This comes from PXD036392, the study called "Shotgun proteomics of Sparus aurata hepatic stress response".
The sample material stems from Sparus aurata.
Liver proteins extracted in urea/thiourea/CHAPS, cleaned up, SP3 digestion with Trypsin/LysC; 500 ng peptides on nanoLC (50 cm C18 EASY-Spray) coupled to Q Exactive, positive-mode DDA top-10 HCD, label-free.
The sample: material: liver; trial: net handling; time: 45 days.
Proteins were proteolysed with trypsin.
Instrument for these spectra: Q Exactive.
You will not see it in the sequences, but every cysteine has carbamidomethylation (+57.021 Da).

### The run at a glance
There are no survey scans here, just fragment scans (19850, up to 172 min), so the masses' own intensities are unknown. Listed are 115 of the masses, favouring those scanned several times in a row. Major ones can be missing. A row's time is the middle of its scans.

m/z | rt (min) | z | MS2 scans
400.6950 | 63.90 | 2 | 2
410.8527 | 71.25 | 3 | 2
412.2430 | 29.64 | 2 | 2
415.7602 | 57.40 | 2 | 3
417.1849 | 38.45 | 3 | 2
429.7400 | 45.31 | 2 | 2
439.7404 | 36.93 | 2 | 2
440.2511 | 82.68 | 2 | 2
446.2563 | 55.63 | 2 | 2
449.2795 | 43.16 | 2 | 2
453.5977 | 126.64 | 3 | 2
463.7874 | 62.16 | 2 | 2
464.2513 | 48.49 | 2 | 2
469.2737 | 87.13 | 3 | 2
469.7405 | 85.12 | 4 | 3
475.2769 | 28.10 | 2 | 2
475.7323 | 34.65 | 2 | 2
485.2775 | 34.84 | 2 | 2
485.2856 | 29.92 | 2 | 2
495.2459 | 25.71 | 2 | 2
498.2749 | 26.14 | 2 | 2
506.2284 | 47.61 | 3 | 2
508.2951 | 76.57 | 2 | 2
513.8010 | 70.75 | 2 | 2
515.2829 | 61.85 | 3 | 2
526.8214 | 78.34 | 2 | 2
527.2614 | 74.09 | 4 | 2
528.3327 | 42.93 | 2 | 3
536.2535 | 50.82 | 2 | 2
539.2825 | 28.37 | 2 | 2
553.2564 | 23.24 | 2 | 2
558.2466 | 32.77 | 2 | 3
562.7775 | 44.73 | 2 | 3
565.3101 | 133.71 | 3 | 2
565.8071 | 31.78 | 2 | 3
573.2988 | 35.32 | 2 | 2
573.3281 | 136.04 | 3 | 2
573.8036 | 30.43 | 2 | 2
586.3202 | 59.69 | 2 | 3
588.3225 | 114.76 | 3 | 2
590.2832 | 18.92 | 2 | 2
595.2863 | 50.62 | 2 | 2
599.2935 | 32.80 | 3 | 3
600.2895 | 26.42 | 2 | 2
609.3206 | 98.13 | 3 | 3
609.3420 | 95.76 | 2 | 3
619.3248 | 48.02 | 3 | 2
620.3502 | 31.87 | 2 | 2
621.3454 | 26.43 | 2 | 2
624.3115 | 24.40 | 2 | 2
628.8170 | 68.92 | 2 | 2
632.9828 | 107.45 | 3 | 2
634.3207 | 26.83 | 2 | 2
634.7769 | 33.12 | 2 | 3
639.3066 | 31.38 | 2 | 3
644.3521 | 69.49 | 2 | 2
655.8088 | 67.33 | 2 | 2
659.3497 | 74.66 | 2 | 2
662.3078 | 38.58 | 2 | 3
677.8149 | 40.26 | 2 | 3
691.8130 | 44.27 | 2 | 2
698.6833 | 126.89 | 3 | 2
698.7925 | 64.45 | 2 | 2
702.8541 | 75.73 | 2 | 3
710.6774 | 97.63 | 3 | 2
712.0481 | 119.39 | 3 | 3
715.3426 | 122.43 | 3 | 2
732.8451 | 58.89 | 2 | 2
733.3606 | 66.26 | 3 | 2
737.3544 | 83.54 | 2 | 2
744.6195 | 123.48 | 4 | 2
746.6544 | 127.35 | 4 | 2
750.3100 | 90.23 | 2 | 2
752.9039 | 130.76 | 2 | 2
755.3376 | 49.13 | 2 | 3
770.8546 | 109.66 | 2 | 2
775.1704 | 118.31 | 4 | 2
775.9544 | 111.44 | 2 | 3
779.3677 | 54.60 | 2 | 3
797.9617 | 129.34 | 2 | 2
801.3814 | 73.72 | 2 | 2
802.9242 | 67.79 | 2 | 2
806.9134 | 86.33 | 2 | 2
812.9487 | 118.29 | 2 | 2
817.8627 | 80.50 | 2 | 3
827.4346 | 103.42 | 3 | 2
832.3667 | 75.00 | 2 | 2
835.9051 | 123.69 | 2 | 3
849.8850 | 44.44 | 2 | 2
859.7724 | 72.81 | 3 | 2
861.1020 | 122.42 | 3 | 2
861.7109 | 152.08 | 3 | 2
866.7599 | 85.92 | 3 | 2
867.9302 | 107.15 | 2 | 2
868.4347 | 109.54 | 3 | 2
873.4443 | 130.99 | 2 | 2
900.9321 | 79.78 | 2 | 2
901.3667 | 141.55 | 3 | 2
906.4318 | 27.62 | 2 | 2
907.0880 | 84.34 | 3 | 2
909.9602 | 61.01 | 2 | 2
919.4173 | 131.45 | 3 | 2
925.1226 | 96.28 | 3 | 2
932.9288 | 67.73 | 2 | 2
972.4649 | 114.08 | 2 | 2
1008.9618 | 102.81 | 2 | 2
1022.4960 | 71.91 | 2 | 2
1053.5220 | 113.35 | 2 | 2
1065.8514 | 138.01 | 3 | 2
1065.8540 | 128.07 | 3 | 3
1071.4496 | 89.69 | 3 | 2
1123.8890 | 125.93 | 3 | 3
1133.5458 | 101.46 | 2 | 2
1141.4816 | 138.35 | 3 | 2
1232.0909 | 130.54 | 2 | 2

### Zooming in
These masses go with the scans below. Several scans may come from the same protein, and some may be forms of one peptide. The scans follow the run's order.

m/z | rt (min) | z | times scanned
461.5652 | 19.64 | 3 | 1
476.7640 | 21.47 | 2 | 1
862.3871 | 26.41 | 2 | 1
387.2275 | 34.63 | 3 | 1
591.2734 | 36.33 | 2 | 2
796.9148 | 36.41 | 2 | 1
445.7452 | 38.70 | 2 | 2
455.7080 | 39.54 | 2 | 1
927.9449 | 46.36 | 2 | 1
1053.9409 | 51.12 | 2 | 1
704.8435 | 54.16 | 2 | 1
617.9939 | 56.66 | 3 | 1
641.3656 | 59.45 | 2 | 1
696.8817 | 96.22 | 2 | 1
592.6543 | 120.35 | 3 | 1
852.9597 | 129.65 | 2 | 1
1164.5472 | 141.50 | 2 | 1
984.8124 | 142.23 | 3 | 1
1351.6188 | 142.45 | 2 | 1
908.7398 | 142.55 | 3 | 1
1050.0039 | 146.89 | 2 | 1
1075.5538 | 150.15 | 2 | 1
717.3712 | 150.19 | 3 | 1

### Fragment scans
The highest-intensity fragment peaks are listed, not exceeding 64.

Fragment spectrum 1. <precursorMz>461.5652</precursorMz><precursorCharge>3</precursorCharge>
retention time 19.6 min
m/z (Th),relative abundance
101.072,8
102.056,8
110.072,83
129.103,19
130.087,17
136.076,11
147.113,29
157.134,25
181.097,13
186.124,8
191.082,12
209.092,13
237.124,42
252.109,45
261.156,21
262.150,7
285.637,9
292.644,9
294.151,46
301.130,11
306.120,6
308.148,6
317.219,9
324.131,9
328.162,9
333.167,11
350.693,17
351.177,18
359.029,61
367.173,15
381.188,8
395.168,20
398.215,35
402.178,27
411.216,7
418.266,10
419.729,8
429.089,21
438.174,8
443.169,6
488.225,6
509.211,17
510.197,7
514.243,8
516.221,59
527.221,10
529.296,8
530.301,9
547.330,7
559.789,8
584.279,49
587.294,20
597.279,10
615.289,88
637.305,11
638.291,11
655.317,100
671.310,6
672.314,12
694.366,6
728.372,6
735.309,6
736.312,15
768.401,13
Hits: {"TYHNVIAGEHNK": "99%"}
Assigned peaks: E immonium (102.056), H immonium (110.072), y1-H2O (129.103), y1-NH3 (130.087), Y immonium (136.076), y1 (147.113), a2 (237.124), int HN (252.109), y2 (261.156), y5^2 (292.644), int YH (301.130), int GEH-H2O (306.120), b5^2 (308.148), int GEH (324.131), y6^2 (328.162), int HNV (351.177), y3-NH3 (381.188), int AGEH (395.168), y3 (398.215), b3 (402.178), int GEHN (438.174), a4 (488.225), int YHNV (514.243), b4 (516.221), y10^2 (559.789), y5 (584.279), a5 (587.294), b5-H2O (597.279), b5 (615.289), y6-H2O (637.305), y6-NH3 (638.291), y6 (655.317), b6 (728.372), y7 (768.401)

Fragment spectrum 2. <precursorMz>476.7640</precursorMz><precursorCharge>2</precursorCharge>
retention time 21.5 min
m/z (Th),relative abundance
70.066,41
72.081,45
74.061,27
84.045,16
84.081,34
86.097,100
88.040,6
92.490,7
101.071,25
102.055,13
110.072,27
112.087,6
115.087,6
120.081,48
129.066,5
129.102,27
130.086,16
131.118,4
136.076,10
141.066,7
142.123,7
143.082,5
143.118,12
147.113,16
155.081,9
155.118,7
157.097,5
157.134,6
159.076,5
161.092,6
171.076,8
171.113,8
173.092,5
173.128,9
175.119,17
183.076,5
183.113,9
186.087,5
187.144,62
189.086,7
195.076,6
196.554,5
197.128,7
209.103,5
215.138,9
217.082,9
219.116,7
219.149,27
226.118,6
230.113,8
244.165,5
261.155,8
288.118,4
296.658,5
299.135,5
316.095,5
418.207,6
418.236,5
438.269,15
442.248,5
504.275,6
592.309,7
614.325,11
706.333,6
Hits: no peptide assigned

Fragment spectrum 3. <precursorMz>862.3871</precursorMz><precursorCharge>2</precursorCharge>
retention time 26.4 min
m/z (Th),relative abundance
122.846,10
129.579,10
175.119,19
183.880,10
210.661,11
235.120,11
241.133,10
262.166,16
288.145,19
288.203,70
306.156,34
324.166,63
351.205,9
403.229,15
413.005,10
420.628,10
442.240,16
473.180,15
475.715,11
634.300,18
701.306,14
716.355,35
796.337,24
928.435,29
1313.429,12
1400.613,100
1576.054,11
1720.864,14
Hits: {"VSHPSCQPDTPDDLR": "90%"}
Assigned peaks: y1 (175.119), int HP (235.120), y2 (288.203), b3-H2O (306.156), b3 (324.166), y3 (403.229), int PSCQ (473.180), y6 (716.355), b7 (796.337), y8 (928.435), y12 (1400.613)

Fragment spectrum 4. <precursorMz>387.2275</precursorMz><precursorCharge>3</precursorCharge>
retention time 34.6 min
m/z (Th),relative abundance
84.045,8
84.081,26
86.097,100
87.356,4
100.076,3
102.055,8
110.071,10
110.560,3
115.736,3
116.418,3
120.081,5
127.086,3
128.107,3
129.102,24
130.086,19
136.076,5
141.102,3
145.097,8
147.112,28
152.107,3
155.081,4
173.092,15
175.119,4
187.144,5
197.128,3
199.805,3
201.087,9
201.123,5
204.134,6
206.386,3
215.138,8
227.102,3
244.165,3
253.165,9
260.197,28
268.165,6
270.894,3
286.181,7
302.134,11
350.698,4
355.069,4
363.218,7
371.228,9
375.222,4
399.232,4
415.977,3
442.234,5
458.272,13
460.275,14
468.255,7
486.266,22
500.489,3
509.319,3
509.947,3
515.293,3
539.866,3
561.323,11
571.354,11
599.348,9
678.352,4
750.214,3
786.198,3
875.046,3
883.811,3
Hits: {"IRESLTAEIK": "99%"}
Assigned peaks: E-H2O immonium (84.045), K-NH3 immonium (84.081), L/I immonium (86.097), E immonium (102.055), b2-NH3^2 (127.086), y1-H2O (129.102), y1-NH3 (130.086), int TA-CO (145.097), y1 (147.112), int TA-H2O (155.081), int TA (173.092), int LT-CO (187.144), int LT-H2O (197.128), int AE (201.087), int SL (201.123), int LT (215.138), b2-NH3 (253.165), y2 (260.197), int TAE (302.134), b6^2 (350.698), y3-H2O (371.228), b3 (399.232), a4 (458.272), y4 (460.275), b4-H2O (468.255), b4 (486.266), y5 (561.323), a5 (571.354), b5 (599.348)

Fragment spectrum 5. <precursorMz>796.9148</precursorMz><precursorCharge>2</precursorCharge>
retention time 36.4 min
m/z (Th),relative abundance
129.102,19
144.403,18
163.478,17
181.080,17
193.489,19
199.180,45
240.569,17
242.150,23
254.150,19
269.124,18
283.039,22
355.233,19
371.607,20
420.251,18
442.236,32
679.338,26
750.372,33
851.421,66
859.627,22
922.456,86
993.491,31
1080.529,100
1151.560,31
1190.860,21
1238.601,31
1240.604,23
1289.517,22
Hits: {"LLQSASAATAATASSSR": "99%"}
Assigned peaks: a2 (199.180), int LQ (242.150), b3 (355.233), y7 (679.338), y8 (750.372), y9 (851.421), y10 (922.456), y11 (993.491), y12 (1080.529), y13 (1151.560), y14 (1238.601)

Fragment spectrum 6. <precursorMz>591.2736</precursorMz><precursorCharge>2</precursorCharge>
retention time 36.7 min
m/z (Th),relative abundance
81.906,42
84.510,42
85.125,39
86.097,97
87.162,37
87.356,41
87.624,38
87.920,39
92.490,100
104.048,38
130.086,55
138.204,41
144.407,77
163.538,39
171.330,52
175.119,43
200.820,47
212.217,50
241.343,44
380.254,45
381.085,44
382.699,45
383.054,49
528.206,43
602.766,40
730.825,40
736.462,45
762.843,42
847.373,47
Hits: {"HMQMHRGER": "55%"}
Assigned peaks: y1 (175.119), b4 (528.206)

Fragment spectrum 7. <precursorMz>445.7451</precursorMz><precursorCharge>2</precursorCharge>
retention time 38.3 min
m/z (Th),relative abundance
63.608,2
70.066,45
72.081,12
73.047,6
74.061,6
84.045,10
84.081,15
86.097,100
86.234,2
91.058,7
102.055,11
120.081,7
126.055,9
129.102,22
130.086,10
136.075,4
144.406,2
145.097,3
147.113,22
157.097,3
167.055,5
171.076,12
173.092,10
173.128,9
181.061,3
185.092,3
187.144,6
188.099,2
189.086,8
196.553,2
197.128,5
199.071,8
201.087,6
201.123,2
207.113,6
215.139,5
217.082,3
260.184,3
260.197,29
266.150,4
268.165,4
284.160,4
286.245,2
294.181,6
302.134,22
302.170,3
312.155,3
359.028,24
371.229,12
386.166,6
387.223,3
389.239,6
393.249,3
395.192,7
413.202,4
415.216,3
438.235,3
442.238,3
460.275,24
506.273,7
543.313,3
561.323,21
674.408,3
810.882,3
Against scan 4, the neutral mass is about 269.19 Da lighter. Shared peaks include scan 4's y1, y2, y4 and y5. Moved by the same mass: scan 4's b4 to 217.082 (b2 here).
Hits: {"ESLTAEIK": "99%"}
Assigned peaks: T immonium (74.061), E-H2O immonium (84.045), K-NH3 immonium (84.081), L/I immonium (86.097), a1 (102.055), y1-H2O (129.102), y1-NH3 (130.086), int TA-CO (145.097), y1 (147.113), int TA (173.092), int SL-CO (173.128), int LT-CO (187.144), a2 (189.086), int LT-H2O (197.128), b2-H2O (199.071), int AE (201.087), int SL (201.123), int LT (215.139), b2 (217.082), y2 (260.197), int TAE (302.134), a3 (302.170), b3-H2O (312.155), y3-H2O (371.229), y3 (389.239), b4-H2O (413.202), int LTAE (415.216), y4 (460.275), y5-H2O (543.313), y5 (561.323), y6 (674.408)

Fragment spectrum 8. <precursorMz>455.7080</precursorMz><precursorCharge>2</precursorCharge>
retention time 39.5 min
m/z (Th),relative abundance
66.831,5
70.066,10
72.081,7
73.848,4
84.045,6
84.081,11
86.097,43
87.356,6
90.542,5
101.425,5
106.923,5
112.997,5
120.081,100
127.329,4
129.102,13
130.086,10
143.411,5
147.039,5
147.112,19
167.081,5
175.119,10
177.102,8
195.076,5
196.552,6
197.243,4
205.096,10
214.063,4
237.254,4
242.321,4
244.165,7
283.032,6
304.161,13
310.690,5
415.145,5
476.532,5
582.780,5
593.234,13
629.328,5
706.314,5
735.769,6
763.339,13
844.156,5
Hits: {"FGLCEER": "99%"}
Assigned peaks: E-H2O immonium (84.045), L/I immonium (86.097), F immonium (120.081), y1 (175.119), a2 (177.102), b2 (205.096), y2 (304.161), y4 (593.234), y5 (706.314), y6 (763.339)

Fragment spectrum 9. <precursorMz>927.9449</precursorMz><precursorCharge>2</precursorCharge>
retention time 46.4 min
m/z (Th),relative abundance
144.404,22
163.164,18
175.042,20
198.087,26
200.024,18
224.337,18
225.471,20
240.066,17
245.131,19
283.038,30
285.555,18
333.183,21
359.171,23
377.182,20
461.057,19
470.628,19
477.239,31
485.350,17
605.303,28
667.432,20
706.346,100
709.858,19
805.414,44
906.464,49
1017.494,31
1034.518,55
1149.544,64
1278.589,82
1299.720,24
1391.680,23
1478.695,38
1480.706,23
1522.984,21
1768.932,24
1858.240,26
Hits: {"FTQSLEDQTVTQGSSAR": "99%"}
Assigned peaks: y3 (333.183), b3-H2O (359.171), b3 (377.182), y5 (477.239), y6 (605.303), b6 (706.346), y8 (805.414), y9 (906.464), y10-NH3 (1017.494), y10 (1034.518), b10 (1149.544), y12 (1278.589), y13 (1391.680), y14 (1478.695)

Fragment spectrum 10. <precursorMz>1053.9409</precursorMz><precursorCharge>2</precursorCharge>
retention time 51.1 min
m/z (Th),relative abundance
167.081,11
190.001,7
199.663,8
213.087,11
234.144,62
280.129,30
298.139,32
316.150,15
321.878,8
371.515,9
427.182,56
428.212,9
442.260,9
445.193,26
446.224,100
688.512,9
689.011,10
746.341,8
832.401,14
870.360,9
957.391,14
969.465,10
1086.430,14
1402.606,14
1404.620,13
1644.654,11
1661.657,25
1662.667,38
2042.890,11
Hits: {"[Acetyl]-ATTEMESGSSDHGTLDPDSK": "90%"}
Assigned peaks: int DP (213.087), y2 (234.144), b3-H2O (298.139), b3 (316.150), b4-H2O (427.182), y4-H2O (428.212), b4 (445.193), y4 (446.224), y8 (832.401), y9 (969.465), y14 (1402.606), b16 (1661.657), b16 13C (1662.667)

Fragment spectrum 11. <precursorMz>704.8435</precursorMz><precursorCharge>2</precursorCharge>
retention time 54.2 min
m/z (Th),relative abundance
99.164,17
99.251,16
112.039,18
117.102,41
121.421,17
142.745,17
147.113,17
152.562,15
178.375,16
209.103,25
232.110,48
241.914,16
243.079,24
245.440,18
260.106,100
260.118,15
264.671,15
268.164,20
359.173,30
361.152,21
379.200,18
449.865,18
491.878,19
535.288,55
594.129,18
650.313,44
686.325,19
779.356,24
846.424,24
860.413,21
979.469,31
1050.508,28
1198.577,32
Hits: {"VCVATVEN[Deamidated]GVMTK": "99%"}
Assigned peaks: y1 (147.113), a2 (232.110), b2 (260.106), b3 (359.173), y3 (379.200), y5 (535.288), y6 (650.313), y7 (779.356), y8-H2O (860.413), y9 (979.469), y10 (1050.508)

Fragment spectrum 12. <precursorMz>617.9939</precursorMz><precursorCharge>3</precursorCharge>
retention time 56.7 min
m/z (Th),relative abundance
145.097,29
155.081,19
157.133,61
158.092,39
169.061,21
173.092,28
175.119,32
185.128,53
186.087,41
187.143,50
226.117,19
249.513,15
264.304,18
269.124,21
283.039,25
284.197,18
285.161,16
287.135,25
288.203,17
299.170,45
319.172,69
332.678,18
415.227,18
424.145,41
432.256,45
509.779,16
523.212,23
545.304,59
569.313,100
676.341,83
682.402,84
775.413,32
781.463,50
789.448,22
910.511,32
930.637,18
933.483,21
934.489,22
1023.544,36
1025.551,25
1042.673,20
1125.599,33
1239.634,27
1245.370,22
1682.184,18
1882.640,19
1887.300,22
Hits: {"LANATAANTNEVIHLSGR": "99%"}
Assigned peaks: int AT-CO (145.097), int AT-H2O (155.081), a2 (157.133), y1-NH3 (158.092), int AT (173.092), y1 (175.119), b2 (185.128), int AN (186.087), int NAT-H2O (269.124), y5^2 (285.161), int NAT (287.135), b3 (299.170), y3 (319.172), y4-NH3 (415.227), y4 (432.256), y5 (569.313), y6 (682.402), y7 (781.463), y8 (910.511), y10 (1125.599), y11 (1239.634)

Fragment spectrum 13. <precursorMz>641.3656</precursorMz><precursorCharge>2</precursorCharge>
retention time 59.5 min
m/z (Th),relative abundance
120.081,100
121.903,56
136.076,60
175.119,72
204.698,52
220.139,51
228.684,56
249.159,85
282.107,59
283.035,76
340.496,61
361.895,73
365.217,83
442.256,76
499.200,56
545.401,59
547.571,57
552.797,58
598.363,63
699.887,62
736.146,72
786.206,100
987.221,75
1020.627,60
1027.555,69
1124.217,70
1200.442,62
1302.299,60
Hits: unassigned

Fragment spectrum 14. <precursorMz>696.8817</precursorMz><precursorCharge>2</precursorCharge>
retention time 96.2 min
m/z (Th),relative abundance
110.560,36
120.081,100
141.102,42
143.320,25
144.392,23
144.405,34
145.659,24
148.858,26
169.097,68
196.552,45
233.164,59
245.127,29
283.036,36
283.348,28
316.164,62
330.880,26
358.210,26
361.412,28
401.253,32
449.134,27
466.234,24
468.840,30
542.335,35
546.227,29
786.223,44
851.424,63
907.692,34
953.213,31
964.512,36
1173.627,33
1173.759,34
Hits: {"APFIITCVGSVTK": "90%"}
Assigned peaks: F immonium (120.081), a2 (141.102), b2 (169.097), b3 (316.164), int PFI (358.210), b5 (542.335), y8 (851.424), y9 (964.512)

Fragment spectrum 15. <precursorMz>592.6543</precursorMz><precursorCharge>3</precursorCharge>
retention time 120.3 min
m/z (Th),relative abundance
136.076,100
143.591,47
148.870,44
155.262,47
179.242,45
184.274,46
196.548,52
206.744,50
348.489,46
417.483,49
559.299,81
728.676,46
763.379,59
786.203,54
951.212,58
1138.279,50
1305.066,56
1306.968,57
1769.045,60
Hits: {"HLPGPGVELLSCDLLR": "60%"}
Assigned peaks: b6 (559.299), y6 (763.379)

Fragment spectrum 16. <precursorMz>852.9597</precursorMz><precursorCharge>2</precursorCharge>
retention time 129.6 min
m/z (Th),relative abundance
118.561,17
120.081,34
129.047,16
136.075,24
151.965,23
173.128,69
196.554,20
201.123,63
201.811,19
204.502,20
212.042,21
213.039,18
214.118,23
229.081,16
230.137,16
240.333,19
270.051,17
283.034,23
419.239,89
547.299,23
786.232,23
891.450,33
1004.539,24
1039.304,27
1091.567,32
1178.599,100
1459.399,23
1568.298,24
Hits: {"TVVNISSLCALQPFR": "99%"}
Assigned peaks: F immonium (120.081), a2 (173.128), b2 (201.123), int VN (214.118), y3 (419.239), y4 (547.299), y7 (891.450), y8 (1004.539), y9 (1091.567), y10 (1178.599)

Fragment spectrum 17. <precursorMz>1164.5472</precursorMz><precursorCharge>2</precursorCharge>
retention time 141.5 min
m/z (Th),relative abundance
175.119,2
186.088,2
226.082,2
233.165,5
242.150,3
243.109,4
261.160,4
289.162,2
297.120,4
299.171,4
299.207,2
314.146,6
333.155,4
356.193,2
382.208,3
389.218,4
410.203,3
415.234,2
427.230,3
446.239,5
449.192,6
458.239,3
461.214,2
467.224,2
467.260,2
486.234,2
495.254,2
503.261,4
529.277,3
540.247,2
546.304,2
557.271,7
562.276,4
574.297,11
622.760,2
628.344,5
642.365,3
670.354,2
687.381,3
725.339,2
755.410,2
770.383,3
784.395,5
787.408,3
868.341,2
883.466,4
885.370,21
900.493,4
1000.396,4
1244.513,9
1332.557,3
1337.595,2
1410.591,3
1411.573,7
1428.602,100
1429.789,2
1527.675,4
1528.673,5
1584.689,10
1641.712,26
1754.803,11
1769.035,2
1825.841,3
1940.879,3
Hits: {"FLQNALGGVPSPFDCYLCNR": "99%"}
Assigned peaks: y1 (175.119), int NA (186.088), a2 (233.165), int LQ (242.150), int QN (243.109), b2 (261.160), y2 (289.162), int NAL (299.171), int QNA (314.146), int LQN (356.193), b3 (389.218), int LQNA (427.230), y3 (449.192), b4-NH3 (486.234), b4 (503.261), a5 (546.304), b5-NH3 (557.271), y4 (562.276), b5 (574.297), b6-NH3 (670.354), b6 (687.381), y5 (725.339), b8-NH3 (784.395), y6-NH3 (868.341), b9-NH3 (883.466), y6 (885.370), b9 (900.493), y7 (1000.396), y9 (1244.513), y11-H2O (1410.591), y11-NH3 (1411.573), y11 (1428.602), y12 (1527.675), y12 13C (1528.673), y13 (1584.689), y14 (1641.712), y15 (1754.803), y16 (1825.841)

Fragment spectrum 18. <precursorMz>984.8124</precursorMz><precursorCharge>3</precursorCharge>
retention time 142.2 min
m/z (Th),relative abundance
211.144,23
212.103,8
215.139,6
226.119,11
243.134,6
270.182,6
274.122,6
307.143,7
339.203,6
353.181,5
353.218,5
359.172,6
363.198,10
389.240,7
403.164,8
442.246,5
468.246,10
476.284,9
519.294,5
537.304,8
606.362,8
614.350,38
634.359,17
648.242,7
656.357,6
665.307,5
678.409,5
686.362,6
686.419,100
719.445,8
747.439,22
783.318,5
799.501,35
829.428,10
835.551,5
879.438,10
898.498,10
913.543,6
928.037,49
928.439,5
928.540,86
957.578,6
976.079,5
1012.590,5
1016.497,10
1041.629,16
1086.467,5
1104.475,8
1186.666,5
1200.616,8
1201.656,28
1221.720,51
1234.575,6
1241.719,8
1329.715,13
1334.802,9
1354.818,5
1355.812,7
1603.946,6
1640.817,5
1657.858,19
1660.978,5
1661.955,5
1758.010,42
Hits: {"GVLTNPNCEFYPNFVAIHTLATWCK": "90%", "VSGWGNTM[Oxidation]SSVSGDQLQCLEIPILSTR with an M+1 precursor": "5%"}
More than one peptide fits the precursor and some of the fragments.
Assigned peaks for the leading candidate: b3 (270.182), y2 (307.143), b4-H2O (353.218), b5-NH3 (468.246), y5 (665.307), y14^2 (829.428), y7 (879.438), y8 (1016.497), y10 (1200.616), y20^2 (1234.575), y14-NH3 (1640.817), y14 (1657.858)
Further peaks fit a co-eluting peptide: LPPGPTALPLIGNLPQLEK [z=2] - b2 (211.144), y3 (389.240), y5 (614.350), b7 (634.359), b8 (747.439), y8 (898.498), b10 (957.578), y11 (1221.720), b13 (1241.719), y12 (1334.802), y15 (1603.946), y17 (1758.010)

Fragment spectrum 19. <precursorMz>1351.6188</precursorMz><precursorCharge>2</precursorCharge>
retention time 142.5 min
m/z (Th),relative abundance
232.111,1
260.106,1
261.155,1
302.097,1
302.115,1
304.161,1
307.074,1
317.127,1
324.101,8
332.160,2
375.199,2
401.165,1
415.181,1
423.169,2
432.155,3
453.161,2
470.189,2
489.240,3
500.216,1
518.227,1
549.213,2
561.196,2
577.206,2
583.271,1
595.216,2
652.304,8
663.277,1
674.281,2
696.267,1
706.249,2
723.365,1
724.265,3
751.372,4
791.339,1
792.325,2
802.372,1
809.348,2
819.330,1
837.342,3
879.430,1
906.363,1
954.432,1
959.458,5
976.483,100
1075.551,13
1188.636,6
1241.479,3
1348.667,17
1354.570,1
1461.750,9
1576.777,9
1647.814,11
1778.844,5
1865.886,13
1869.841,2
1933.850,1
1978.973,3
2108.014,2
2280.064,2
Hits: {"YCVGDEISMADICLVPQVYNAER": "99%"}
Assigned peaks: int CV-CO (232.111), int CV (260.106), int GDE (302.097), y2 (304.161), int CVG (317.127), b2 (324.101), y3 (375.199), int VGDE (401.165), int GDEI (415.181), b3 (423.169), int CVGD (432.155), y4 (489.240), b5-H2O (577.206), b5 (595.216), y5 (652.304), a6 (696.267), b6-H2O (706.249), b6 (724.265), y6 (751.372), a7 (809.348), b7-H2O (819.330), b7 (837.342), y7 (879.430), b8-H2O (906.363), y8-NH3 (959.458), y8 (976.483), y9 (1075.551), y10 (1188.636), b11 (1241.479), y11 (1348.667), b12 (1354.570), y12 (1461.750), y13 (1576.777), y14 (1647.814), y15 (1778.844), y16 (1865.886), b17-H2O (1933.850), y17 (1978.973), y18 (2108.014), y20 (2280.064)

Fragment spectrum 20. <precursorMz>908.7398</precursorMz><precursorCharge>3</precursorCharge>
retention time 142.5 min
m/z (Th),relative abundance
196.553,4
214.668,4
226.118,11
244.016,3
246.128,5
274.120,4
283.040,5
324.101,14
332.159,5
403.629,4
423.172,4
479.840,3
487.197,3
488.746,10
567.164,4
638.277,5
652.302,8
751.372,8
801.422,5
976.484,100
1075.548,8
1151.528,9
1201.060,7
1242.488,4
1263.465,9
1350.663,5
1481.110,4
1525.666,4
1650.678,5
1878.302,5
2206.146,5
Hits: {"YCVGDEISMADICLVPQVYNAER and a sodium ion in place of a proton (+21.982 Da), position not fixed by the fragments": "40%"}
Assigned peaks: int PQ (226.118), int IC-CO (246.128), int IC (274.120), b2 (324.101), b3 (423.172), y8^2 (488.746), y5 (652.302), y6 (751.372), y8 (976.484), y9 (1075.548), y20^2 (1151.528), y21^2 (1201.060), b11 (1263.465)

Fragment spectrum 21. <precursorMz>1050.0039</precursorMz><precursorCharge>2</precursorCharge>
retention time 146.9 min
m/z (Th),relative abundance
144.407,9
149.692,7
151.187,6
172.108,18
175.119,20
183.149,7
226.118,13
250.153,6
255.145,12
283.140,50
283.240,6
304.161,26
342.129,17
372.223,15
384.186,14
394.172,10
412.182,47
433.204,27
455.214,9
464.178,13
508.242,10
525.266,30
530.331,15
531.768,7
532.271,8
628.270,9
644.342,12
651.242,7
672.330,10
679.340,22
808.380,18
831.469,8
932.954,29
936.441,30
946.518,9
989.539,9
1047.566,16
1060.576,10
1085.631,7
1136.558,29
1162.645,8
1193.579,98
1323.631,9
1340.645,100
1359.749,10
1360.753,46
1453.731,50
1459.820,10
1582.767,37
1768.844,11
Hits: {"FSPGQELFGSLQEFVEER": "99%"}
Assigned peaks: y1 (175.119), int PGQ (283.140), y2 (304.161), int PGQE (412.182), y3 (433.204), int PGQEL (525.266), y4 (532.271), b6-H2O (628.270), int PGQELF (672.330), y5 (679.340), y6 (808.380), y16^2 (932.954), y7 (936.441), y9 (1136.558), y10 (1193.579), y11-NH3 (1323.631), y11 (1340.645), y12 (1453.731), y13 (1582.767)

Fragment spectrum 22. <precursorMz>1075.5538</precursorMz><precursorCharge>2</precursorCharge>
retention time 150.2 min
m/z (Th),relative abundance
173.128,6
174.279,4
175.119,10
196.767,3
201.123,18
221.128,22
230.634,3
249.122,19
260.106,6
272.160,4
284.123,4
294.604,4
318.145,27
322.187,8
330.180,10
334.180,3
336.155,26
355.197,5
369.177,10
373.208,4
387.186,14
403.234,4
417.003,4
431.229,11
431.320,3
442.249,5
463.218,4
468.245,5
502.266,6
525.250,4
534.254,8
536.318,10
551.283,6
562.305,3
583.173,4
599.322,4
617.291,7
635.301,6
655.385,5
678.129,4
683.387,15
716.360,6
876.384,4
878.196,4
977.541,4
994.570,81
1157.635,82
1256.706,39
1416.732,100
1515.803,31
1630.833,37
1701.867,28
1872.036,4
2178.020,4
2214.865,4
Hits: {"TFSLADVCVYPTIFTIFR": "99%"}
Assigned peaks: int SL-CO (173.128), y1 (175.119), int SL (201.123), a2 (221.128), b2 (249.122), int VC (260.106), int SLA (272.160), b3-H2O (318.145), y2 (322.187), b3 (336.155), int SLAD (387.186), b4-H2O (431.229), b5-H2O (502.266), y4 (536.318), b6-H2O (617.291), b6 (635.301), y5 (683.387), b7-H2O (716.360), b8-H2O (876.384), y8-NH3 (977.541), y8 (994.570), y9 (1157.635), y10 (1256.706), y11 (1416.732), y12 (1515.803), y13 (1630.833), y14 (1701.867)

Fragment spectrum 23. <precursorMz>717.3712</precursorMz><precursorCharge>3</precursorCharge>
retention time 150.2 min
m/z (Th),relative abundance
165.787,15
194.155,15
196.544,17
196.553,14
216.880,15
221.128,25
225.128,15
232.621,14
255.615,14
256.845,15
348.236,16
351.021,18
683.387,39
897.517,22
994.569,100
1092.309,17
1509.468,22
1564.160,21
Hits: {"TFSLADVCVYPTIFTIFR": "60%"}
Assigned peaks: a2 (221.128), y5 (683.387), y7 (897.517), y8 (994.569)

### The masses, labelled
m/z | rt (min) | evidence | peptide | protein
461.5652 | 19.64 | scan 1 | TYHNVIAGEHNK | chymotrypsin (Q4QY74)
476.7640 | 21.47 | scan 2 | no label | -
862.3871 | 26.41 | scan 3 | VSHPSCQPDTPDDLR | GSTZ1
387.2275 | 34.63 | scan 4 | IRESLTAEIK | a variant or close relative of Glutathione S-transferase rho (A0A671U158)
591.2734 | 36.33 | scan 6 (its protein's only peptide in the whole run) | HMQMHRGER (uncertain) | C2H2-type domain-containing protein (A0A671YUM5), if the peptide is right (rests on one peptide)
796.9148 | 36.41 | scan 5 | LLQSASAATAATASSSR | LMNA
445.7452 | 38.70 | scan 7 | ESLTAEIK | Glutathione S-transferase rho (A0A671U158)
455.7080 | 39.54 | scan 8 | FGLCEER | Glutathione S-transferase rho (A0A671U158)
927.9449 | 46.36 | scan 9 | FTQSLEDQTVTQGSSAR | mylk5
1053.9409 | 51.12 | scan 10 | [Acetyl]-ATTEMESGSSDHGTLDPDSK | DENR
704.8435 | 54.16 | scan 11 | VCVATVEN[Deamidated]GVMTK | IDH2
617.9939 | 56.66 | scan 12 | LANATAANTNEVIHLSGR | Bifunctional protein GlmU-like (A0A671WBG5)
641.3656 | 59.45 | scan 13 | no label | -
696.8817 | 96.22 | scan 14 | APFIITCVGSVTK | Bifunctional protein GlmU-like (A0A671WBG5)
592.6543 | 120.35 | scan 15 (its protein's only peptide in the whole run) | HLPGPGVELLSCDLLR (uncertain) | PGAM5, if the peptide is right (rests on one peptide)
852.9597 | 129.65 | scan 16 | TVVNISSLCALQPFR | SPR
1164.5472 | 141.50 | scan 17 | FLQNALGGVPSPFDCYLCNR | CTH
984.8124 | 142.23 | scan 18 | GVLTNPNCEFYPNFVAIHTLATWCK | ogal
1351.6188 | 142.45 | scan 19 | YCVGDEISMADICLVPQVYNAER | GSTZ1
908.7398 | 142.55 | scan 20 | YCVGDEISMADICLVPQVYNAER plus a sodium ion in place of a proton (+21.982 Da), site not determined (only a guess) | GSTZ1, if the peptide is right
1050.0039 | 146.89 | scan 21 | FSPGQELFGSLQEFVEER | Bifunctional protein GlmU-like (A0A671WBG5)
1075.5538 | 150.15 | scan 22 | TFSLADVCVYPTIFTIFR | Glutathione S-transferase rho (A0A671U158)
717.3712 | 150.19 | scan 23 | TFSLADVCVYPTIFTIFR (uncertain) | Glutathione S-transferase rho (A0A671U158), if the peptide is right

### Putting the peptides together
- Scans 3 and 19: 2 peptides of Maleylacetoacetate isomerase (GSTZ1, A0A671U8C5). These scans cover residues 153-175 and 201-215 of its 216 residues. Scan 20 may belong here too.
- Scans 4, 7, 8 and 22: 4 peptides of Glutathione S-transferase rho (LOC115579343, A0A671U158) or of its close relatives. Scan 23 may belong here too.
- Scans 12, 14 and 21: 3 peptides of Bifunctional protein GlmU-like (LOC115573760, A0A671WBG5). These scans cover residues 17-34, 38-50 and 55-72 of its 155 residues.